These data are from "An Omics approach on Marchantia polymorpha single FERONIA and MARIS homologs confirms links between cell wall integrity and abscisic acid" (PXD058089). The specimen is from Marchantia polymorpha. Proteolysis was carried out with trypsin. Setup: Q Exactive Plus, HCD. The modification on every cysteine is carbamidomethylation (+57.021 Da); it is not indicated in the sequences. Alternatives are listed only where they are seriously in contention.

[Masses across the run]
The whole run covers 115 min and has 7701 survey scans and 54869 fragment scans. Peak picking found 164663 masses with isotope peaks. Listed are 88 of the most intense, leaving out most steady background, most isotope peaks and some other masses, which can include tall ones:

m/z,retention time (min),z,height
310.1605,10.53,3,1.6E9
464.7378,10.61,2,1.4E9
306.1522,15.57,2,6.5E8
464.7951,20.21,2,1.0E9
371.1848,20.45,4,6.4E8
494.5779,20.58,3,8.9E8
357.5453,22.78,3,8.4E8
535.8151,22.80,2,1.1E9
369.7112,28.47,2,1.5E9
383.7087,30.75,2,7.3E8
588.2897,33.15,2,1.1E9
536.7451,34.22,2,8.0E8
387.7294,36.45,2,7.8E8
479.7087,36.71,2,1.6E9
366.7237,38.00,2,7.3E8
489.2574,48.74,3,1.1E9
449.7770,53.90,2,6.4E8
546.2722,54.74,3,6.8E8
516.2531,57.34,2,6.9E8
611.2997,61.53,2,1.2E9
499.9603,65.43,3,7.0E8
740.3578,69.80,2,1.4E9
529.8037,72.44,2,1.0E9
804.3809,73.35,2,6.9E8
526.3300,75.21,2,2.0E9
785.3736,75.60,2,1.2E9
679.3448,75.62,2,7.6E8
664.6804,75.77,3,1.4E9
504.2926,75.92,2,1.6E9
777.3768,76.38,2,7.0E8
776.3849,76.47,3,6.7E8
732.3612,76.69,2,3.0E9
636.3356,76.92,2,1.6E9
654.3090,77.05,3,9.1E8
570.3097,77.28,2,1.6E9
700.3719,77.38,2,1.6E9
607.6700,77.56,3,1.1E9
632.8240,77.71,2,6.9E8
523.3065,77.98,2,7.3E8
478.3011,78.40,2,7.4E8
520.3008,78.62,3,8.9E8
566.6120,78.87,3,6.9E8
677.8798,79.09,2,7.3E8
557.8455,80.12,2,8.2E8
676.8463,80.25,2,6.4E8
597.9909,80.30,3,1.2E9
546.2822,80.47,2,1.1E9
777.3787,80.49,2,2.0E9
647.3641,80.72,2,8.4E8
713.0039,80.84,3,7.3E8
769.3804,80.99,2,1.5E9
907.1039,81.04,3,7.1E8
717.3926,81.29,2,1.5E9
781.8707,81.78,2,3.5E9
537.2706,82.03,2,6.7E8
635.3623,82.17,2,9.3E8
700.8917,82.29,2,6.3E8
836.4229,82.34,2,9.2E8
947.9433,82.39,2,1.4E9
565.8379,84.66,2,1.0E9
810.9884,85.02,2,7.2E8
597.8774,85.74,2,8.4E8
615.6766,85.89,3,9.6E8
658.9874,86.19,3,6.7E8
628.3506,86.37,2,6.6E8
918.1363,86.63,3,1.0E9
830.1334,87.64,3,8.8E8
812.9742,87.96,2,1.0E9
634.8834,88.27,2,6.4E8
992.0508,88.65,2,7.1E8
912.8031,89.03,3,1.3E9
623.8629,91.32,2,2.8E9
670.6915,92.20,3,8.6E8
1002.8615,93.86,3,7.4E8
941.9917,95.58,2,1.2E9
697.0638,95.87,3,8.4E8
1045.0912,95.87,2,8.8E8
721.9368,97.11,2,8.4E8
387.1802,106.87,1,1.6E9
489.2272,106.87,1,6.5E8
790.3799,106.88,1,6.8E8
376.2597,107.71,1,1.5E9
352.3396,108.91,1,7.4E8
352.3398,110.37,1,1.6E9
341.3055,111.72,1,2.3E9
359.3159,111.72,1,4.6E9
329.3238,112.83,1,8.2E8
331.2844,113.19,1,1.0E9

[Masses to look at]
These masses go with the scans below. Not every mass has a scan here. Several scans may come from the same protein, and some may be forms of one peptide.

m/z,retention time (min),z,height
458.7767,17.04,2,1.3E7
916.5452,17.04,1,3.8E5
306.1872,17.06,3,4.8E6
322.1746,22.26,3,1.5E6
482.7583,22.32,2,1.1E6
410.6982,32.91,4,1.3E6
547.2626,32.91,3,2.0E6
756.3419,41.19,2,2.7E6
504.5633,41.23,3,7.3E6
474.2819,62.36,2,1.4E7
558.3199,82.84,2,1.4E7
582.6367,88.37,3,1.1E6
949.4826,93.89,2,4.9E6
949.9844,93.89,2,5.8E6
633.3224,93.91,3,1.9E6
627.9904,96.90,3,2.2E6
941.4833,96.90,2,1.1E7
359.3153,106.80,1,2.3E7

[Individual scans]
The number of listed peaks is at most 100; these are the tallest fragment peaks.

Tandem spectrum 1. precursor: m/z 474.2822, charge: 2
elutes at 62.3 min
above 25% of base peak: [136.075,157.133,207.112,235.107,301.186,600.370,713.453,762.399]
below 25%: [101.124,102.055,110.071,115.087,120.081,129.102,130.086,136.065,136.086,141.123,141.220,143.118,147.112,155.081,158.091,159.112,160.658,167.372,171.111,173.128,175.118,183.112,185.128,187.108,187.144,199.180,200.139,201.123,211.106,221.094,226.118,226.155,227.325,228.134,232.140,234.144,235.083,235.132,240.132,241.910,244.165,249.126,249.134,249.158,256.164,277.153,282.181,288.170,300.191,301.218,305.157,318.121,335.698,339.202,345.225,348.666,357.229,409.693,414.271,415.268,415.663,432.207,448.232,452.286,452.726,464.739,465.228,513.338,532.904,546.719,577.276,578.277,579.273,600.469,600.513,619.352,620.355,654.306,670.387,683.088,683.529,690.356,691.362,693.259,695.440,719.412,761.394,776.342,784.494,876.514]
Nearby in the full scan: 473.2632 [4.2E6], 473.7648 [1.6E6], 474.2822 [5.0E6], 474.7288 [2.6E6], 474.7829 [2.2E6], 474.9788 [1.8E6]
Potential peptides:
1. AYISVLGPK	99%
Source protein: DNA-directed RNA polymerase subunit alpha (rpoA, P06270)
Ion assignments:
y1-18: 129.102
y1-17: 130.086
Imm-Y: 136.075
internal LG-28: 143.118
y1: 147.112
internal GP: 155.081
internal SV-28: 159.112
internal LG: 171.111
internal IS-28: 173.128
internal IS-18: 183.112
internal SV: 187.108
internal IS: 201.123
a2: 207.112
y2-18: 226.155
b2: 235.107
y2: 244.165
internal YI-28: 249.158
internal YI: 277.153
internal ISV-18: 282.181
internal ISV: 300.191
y3: 301.186
y7^2: 357.229
y4: 414.271
y5: 513.338
y6: 600.370
y7-18: 695.440
y7: 713.453
y8: 876.514

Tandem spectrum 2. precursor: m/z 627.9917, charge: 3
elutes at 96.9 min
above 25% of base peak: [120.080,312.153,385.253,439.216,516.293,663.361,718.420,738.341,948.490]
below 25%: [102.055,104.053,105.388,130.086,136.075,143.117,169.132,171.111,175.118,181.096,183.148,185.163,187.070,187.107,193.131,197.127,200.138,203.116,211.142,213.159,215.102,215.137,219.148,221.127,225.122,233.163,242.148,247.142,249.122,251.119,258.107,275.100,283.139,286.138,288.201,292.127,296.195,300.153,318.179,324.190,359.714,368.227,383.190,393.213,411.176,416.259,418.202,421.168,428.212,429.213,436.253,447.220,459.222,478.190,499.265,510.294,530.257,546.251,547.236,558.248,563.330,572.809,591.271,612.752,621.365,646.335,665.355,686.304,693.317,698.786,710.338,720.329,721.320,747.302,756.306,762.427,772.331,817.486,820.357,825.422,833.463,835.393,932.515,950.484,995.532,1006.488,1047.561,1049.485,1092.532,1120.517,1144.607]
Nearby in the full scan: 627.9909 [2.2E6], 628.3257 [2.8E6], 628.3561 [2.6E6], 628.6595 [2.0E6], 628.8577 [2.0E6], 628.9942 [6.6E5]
Potential peptides:
1. YQEGLFPVDAVFMPIR	99%
Source protein: DNA-directed RNA polymerase subunit alpha (rpoA, P06270)
Ion assignments:
Imm-E: 102.055
Imm-M: 104.053
Imm-F: 120.080
Imm-Y: 136.075
internal GL-28: 143.117
internal PV-28: 169.132
internal GL: 171.111
y1: 175.118
internal PI-28: 183.148
internal EG: 187.070
internal VD-28: 187.107
y3^2: 193.131
internal PV: 197.127
internal PI: 211.142
internal VD: 215.102
internal VF-28: 219.148
internal VF: 247.142
internal QE: 258.107
b2-17: 275.100
internal VDA: 286.138
y2: 288.201
b2: 292.127
internal EGL: 300.153
internal PVD: 312.153
internal GLF: 318.179
y3-17: 368.227
internal PVDA: 383.190
y3: 385.253
b3: 421.168
internal QEGL: 428.212
internal EGLF: 447.220
internal FPVD: 459.222
b4: 478.190
y4-17: 499.265
y4: 516.293
y10^2: 572.809
b5: 591.271
y5: 663.361
b6-18: 720.329
b6-17: 721.320
b6: 738.341
y6: 762.427
y7: 833.463
b7: 835.393
y8: 948.490
y9: 1047.561
b9: 1049.485
a10: 1092.532
b10: 1120.517
y10: 1144.607

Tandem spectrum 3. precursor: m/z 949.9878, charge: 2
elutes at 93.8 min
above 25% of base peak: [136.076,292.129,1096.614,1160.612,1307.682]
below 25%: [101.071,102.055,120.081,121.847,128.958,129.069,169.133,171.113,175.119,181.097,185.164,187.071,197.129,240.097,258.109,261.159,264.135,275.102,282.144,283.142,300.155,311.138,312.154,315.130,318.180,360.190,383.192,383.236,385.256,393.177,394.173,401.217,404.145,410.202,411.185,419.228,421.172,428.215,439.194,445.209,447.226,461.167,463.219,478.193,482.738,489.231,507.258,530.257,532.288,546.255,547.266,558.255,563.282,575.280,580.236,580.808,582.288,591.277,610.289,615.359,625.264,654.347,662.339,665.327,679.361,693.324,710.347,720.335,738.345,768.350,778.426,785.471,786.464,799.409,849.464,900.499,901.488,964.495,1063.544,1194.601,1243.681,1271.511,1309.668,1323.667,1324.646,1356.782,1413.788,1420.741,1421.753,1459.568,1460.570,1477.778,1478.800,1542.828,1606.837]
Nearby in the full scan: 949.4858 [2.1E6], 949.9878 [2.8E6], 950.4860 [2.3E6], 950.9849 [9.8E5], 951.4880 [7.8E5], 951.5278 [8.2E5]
Potential peptides:
1. YQEGLFPVDAVFM(+15.99)PIR via the M+1 peak	90%
Source protein: DNA-directed RNA polymerase subunit alpha (rpoA, P06270)
Ion assignments:
Imm-Q: 101.071
Imm-E: 102.055
Imm-F: 120.081
Imm-Y: 136.076
internal PV-28: 169.133
internal GL: 171.113
y1: 175.119
internal EG: 187.071
internal PV: 197.129
internal QE-18: 240.097
internal QE: 258.109
internal LF: 261.159
a2: 264.135
b2-17: 275.102
internal EGL-18: 282.144
b2: 292.129
internal EGL: 300.155
internal PVD: 312.154
internal QEG: 315.130
internal GLF: 318.180
internal PVDA: 383.192
y3: 385.256
a3: 393.177
b3-17: 404.145
b3: 421.172
internal QEGL: 428.215
internal EGLF: 447.226
b4-17: 461.167
b4: 478.193
y4: 532.288
a5: 563.282
y10^2: 580.808
b5: 591.277
y5-64: 615.359
y11^2: 654.347
y5-17: 662.339
y5: 679.361
a6: 710.347
b6-18: 720.335
b6: 738.345
y6: 778.426
y7-64: 785.471
y7: 849.464
y8: 964.495
y10-64: 1096.614
y10: 1160.612
y11-64: 1243.681
y11: 1307.682
y13-64: 1413.788
y13: 1477.778
y14-64: 1542.828
y14: 1606.837

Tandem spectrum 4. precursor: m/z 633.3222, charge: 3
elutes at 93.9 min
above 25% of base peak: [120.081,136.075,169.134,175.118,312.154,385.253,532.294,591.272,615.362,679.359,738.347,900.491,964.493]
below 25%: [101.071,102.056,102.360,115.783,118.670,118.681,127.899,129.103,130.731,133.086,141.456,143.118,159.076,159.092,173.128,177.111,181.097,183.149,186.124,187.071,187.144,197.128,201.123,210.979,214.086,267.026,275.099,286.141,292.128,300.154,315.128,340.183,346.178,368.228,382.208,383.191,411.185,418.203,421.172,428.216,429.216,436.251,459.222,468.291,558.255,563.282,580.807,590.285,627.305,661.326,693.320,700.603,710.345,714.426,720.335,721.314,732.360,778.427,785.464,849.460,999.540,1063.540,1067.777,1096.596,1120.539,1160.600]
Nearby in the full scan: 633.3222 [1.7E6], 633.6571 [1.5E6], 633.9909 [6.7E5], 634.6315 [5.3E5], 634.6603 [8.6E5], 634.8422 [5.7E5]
Relative to scan 2, the neutral mass is about 15.99 Da heavier. Shared peaks include that scan's b2, b3, b5, b6, b10, y1 and y3. Moved by the same mass: scan 2's y4 to 532.294, y5 to 679.359, y6 to 778.427, y7 to 849.460, y8 to 964.493.
Potential peptides:
1. YQEGLFPVDAVFM(+15.99)PIR	99%
Source protein: DNA-directed RNA polymerase subunit alpha (rpoA, P06270)
Ion assignments:
Imm-Q: 101.071
Imm-E: 102.056
Imm-F: 120.081
Imm-Y: 136.075
internal EG-28: 159.076
internal PV-28: 169.134
y1: 175.118
internal EG: 187.071
internal PV: 197.128
b2-17: 275.099
internal VDA: 286.141
b2: 292.128
internal EGL: 300.154
internal PVD: 312.154
internal QEG: 315.128
y5^2: 340.183
y3-17: 368.228
internal PVDA: 383.191
y3: 385.253
b3: 421.172
internal QEGL: 428.216
internal FPVD: 459.222
y4-64: 468.291
y4: 532.294
a5: 563.282
y10^2: 580.807
b5: 591.272
y5-64: 615.362
y5: 679.359
a6: 710.345
y6-64: 714.426
b6-18: 720.335
b6-17: 721.314
b6: 738.347
y6: 778.427
y7-64: 785.464
y7: 849.460
y8-64: 900.491
y8: 964.493
y9: 1063.540
b10: 1120.539
y10: 1160.600

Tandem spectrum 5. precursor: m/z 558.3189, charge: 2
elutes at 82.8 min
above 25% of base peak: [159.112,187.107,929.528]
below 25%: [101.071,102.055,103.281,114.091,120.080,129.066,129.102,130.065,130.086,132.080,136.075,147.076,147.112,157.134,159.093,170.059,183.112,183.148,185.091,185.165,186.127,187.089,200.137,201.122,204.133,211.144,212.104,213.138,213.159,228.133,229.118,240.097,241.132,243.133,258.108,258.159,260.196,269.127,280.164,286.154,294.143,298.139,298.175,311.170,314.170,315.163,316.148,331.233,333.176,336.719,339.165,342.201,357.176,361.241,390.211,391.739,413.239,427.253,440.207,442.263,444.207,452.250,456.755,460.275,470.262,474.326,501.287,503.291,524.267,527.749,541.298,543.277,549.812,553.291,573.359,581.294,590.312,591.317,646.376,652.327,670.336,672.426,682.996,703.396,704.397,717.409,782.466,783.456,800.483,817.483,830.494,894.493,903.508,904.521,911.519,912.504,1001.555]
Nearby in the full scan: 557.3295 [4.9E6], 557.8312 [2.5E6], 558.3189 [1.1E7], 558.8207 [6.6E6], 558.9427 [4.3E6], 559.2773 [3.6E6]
Potential peptides:
1. SVEQVLEALK	99%
Source protein: DNA-directed RNA polymerase subunit alpha (rpoA, P06270)
Ion assignments:
Imm-Q: 101.071
Imm-E: 102.055
y1-18: 129.102
y1-17: 130.086
y1: 147.112
a2: 159.112
internal VL-28: 185.165
b2: 187.107
internal QV-28: 200.137
internal VE-28: 201.122
internal VL: 213.159
internal QV: 228.133
internal VE: 229.118
internal EQ-18: 240.097
internal LE: 243.133
internal EQ: 258.108
y2: 260.196
b3-18: 298.139
internal LEA: 314.170
b3: 316.148
y3: 331.233
y6^2: 336.719
internal VEQ-18: 339.165
internal VLE: 342.201
internal VEQ: 357.176
y7-18^2: 391.739
internal VLEA: 413.239
internal LEAL: 427.253
y4-18: 442.263
b4: 444.207
y8-17^2: 456.755
y4: 460.275
internal EQVL: 470.262
b5: 543.277
y5: 573.359
y6: 672.426
y7-17: 783.456
y7: 800.483
y8-18: 911.519
y8-17: 912.504
y8: 929.528

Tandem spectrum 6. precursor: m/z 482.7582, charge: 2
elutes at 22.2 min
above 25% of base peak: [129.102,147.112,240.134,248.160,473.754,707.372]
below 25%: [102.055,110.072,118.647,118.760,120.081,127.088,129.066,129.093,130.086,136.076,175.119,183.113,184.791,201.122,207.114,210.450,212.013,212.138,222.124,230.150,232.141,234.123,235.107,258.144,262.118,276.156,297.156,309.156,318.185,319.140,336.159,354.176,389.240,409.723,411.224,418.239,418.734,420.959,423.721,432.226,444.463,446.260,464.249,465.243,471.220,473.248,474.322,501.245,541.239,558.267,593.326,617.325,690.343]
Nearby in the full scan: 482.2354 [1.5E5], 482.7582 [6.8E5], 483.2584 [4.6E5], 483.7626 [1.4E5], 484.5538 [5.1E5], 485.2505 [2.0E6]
Potential peptides:
1. EKNFGIEK	99%
Source protein: DNA-directed RNA polymerase subunit alpha (rpoA, P06270)
Ion assignments:
a1: 102.055
Imm-F: 120.081
y1-18: 129.102
y1-17: 130.086
y1: 147.112
a2: 230.150
internal NF-28: 234.123
b2-18: 240.134
b2: 258.144
internal NF: 262.118
y2: 276.156
internal NFG: 319.140
b3-18: 354.176
y3: 389.240
y7-17^2: 409.723
y7^2: 418.239
internal NFGI: 432.226
y4: 446.260
precursor-18^2: 473.754
b4-18: 501.245
b5-18: 558.267
y5: 593.326
y6-17: 690.343
y6: 707.372

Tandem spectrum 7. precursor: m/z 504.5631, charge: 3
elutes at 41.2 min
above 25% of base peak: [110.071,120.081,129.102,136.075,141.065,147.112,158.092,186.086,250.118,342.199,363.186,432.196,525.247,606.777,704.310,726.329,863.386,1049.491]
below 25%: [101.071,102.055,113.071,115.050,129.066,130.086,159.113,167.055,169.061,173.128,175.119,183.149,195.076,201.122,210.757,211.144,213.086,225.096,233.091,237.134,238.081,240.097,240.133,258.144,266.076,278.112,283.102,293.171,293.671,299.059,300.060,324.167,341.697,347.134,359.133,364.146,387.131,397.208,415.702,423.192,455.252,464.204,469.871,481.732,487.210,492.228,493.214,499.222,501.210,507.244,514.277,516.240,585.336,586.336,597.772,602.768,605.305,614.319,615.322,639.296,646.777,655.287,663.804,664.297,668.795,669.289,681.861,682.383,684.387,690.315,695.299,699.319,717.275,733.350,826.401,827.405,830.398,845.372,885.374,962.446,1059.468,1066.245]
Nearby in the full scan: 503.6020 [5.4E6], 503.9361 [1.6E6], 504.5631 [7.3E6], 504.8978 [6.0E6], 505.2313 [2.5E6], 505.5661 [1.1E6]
Potential peptides:
1. NANYSVHSFESEK	99%
Source protein: DNA-directed RNA polymerase subunit alpha (rpoA, P06270)
Ion assignments:
Imm-E: 102.055
Imm-H: 110.071
Imm-F: 120.081
y1-18: 129.102
y1-17: 130.086
Imm-Y: 136.075
y1: 147.112
a2: 158.092
b2-17: 169.061
b2: 186.086
internal HS: 225.096
internal VH: 237.134
internal NY-28: 250.118
y2-18: 258.144
internal NY: 278.112
b3-17: 283.102
internal SVH: 324.167
y3: 363.186
internal SFE: 364.146
y7-18^2: 423.192
y7^2: 432.196
y8^2: 481.732
y4: 492.228
internal HSFE: 501.210
y9-18^2: 516.240
y9^2: 525.247
y10-18^2: 597.772
y10^2: 606.777
y5: 639.296
y11-17^2: 655.287
y11^2: 663.804
y12-18^2: 690.315
y12^2: 699.319
y6: 726.329
y7-18: 845.372
y7: 863.386
y8: 962.446
y9: 1049.491
Apparently also in the isolation window: VRQETPDPPEALR (3+, m/z 503.27): y1 175.119, y5 585.336, b5 614.319, y6 682.383, b7 826.401

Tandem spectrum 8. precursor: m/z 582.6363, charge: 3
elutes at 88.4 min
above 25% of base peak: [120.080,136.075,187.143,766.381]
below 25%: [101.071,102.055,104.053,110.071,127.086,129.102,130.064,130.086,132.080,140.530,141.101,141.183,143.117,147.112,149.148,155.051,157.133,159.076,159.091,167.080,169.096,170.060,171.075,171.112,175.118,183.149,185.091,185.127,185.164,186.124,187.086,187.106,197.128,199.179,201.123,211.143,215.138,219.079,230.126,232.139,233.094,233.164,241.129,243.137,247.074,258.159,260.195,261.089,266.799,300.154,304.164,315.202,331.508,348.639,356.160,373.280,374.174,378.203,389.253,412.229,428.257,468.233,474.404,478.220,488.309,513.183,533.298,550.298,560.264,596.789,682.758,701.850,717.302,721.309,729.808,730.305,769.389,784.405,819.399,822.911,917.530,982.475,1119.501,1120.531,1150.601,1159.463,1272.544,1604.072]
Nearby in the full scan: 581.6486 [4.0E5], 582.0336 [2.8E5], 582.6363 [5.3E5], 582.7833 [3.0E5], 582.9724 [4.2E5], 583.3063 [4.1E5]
Potential peptides:
1. TIADLLHYSEDDLIK	99%
Source protein: DNA-directed RNA polymerase subunit alpha (rpoA, P06270)
Ion assignments:
Imm-E: 102.055
Imm-H: 110.071
y1-18: 129.102
y1-17: 130.086
Imm-Y: 136.075
y1: 147.112
y3^2: 187.143
b2-18: 197.128
b2: 215.138
y2: 260.195
internal IAD: 300.154
y3: 373.280
y4: 488.309
y9^2: 560.264
y13^2: 766.381
y7: 819.399
y8: 982.475

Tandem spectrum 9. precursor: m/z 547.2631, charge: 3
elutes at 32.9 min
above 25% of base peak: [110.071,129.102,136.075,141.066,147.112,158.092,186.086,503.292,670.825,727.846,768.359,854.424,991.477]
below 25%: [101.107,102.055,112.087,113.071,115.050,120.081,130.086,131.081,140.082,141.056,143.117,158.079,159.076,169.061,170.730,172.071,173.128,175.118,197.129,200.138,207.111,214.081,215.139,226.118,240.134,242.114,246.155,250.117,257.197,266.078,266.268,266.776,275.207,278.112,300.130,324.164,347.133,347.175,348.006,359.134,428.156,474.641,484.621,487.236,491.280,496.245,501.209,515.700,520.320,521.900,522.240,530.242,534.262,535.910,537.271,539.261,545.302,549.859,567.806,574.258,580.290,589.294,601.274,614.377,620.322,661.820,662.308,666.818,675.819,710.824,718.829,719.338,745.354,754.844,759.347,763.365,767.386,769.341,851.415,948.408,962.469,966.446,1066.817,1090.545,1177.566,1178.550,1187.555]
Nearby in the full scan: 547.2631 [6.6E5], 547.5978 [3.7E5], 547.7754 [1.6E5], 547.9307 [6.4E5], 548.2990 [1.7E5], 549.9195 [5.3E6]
Against scan 7, this peptide measures about 128.10 Da heavier. Recurring here: that scan's b2 and y1. Shifted by that mass: scan 7's y3 to 491.280 (y4 here), y4 to 620.322 (y5 here), y5 to 767.386 (y6 here), y6 to 854.424 (y7 here), y7 to 991.477 (y8 here).
Potential peptides:
1. NANYSVHSFESEKK	99%
Source protein: DNA-directed RNA polymerase subunit alpha (rpoA, P06270)
Ion assignments:
Imm-K: 101.107
Imm-E: 102.055
Imm-H: 110.071
Imm-F: 120.081
y1-18: 129.102
y1-17: 130.086
Imm-Y: 136.075
y1: 147.112
a2: 158.092
b2-17: 169.061
b2: 186.086
internal NY-28: 250.117
y2-18: 257.197
y2: 275.207
internal NY: 278.112
b3: 300.130
internal SVH: 324.164
y8-18^2: 487.236
y4: 491.280
y8^2: 496.245
internal HSFE: 501.209
y9-17^2: 537.271
y10-18^2: 580.290
y10^2: 589.294
y5: 620.322
y11-18^2: 661.820
y11-17^2: 662.308
y11^2: 670.825
y12-17^2: 719.338
y12^2: 727.846
y13-17^2: 754.844
y13^2: 763.365
y6: 767.386
y7: 854.424
y8: 991.477
y9: 1090.545
y10: 1177.566

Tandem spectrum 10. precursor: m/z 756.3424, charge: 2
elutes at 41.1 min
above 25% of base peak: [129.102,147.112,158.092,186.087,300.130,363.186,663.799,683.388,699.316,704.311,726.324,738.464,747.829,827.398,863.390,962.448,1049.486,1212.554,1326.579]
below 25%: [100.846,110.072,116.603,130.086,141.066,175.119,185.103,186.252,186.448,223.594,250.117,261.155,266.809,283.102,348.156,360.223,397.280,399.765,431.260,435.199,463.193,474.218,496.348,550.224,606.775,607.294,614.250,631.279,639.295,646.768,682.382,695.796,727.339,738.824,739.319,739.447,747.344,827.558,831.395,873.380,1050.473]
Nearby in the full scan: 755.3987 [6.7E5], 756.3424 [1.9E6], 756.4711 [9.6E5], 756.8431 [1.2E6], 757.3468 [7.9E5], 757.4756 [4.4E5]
The same neutral mass as scan 7, in a different charge state and at about the same time. Shared peaks include that scan's y5, y6, y7, y8, y9, y10^2, y11^2 and y12^2.
Potential peptides:
1. NANYSVHSFESEK	99%
Source protein: DNA-directed RNA polymerase subunit alpha (rpoA, P06270)
Ion assignments:
Imm-H: 110.072
y1-18: 129.102
y1-17: 130.086
y1: 147.112
a2: 158.092
b2: 186.087
b3-17: 283.102
b3: 300.130
y3: 363.186
a4: 435.199
b4: 463.193
y4-18: 474.218
b5: 550.224
y10^2: 606.775
b6-18: 631.279
y5: 639.295
y11^2: 663.799
y12^2: 699.316
y6: 726.324
precursor-18^2: 747.344
precursor-17^2: 747.829
y7: 863.390
b8: 873.380
y8: 962.448
y9: 1049.486
y10: 1212.554
y11: 1326.579

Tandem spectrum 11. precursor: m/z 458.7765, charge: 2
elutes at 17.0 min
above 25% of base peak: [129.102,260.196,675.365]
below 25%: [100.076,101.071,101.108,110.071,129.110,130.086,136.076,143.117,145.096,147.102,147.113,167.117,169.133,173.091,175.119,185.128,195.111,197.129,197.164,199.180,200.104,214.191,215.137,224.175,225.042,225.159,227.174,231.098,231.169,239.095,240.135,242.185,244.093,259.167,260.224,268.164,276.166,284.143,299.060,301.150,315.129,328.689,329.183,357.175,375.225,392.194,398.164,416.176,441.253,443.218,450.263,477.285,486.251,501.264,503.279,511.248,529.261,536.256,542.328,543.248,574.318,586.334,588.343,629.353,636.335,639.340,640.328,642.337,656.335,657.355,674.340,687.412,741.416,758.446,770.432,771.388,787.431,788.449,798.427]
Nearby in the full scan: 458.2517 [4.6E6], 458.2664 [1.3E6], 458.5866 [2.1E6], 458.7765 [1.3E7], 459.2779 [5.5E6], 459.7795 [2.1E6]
Potential peptides:
1. KITAQDIK	99%
Source protein: DNA-directed RNA polymerase subunit alpha (rpoA, P06270)
Ion assignments:
Imm-Q: 101.071
a1: 101.108
y1-18: 129.102
y1-17: 130.086
internal TA-28: 145.096
y1: 147.113
internal TA: 173.091
internal IT-18: 197.129
internal AQ: 200.104
a2: 214.191
internal IT: 215.137
b2-18: 224.175
b2-17: 225.159
b2: 242.185
internal QD: 244.093
y2: 260.196
internal TAQ: 301.150
internal AQD: 315.129
b6^2: 329.183
internal QDI: 357.175
y3: 375.225
internal TAQD: 416.176
precursor-17^2: 450.263
y4-17: 486.251
y4: 503.279
b5: 542.328
y5: 574.318
b6-18: 639.340
b6-17: 640.328
b6: 657.355
y6: 675.365
b7: 770.432
y7: 788.449

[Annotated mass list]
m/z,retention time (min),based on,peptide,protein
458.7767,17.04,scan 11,KITAQDIK,rpoA
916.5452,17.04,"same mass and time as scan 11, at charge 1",KITAQDIK,rpoA
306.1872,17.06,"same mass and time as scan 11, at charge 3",KITAQDIK,rpoA
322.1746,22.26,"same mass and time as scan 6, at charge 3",EKNFGIEK,rpoA
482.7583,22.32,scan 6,EKNFGIEK,rpoA
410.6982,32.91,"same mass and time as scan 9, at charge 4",NANYSVHSFESEKK,rpoA
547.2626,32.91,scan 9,NANYSVHSFESEKK,rpoA
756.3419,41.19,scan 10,NANYSVHSFESEK,rpoA
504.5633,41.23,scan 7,NANYSVHSFESEK,rpoA
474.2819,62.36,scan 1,AYISVLGPK,rpoA
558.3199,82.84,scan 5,SVEQVLEALK,rpoA
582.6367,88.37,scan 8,TIADLLHYSEDDLIK,rpoA
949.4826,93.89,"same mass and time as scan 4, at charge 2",YQEGLFPVDAVFM(+15.99)PIR,rpoA
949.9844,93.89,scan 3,YQEGLFPVDAVFM(+15.99)PIR via the M+1 peak,rpoA
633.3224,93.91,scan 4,YQEGLFPVDAVFM(+15.99)PIR,rpoA
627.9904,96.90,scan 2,YQEGLFPVDAVFMPIR,rpoA
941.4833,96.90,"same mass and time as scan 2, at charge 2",YQEGLFPVDAVFMPIR,rpoA
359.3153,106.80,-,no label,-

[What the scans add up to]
- Scans 1, 2, 3, 4, 5, 6, 7, 8, 9, 10 and 11: 8 peptides of DNA-directed RNA polymerase subunit alpha (rpoA, P06270). These scans cover residues 106-122, 165-194, 236-243, 295-309 and 317-326 of its 340 residues.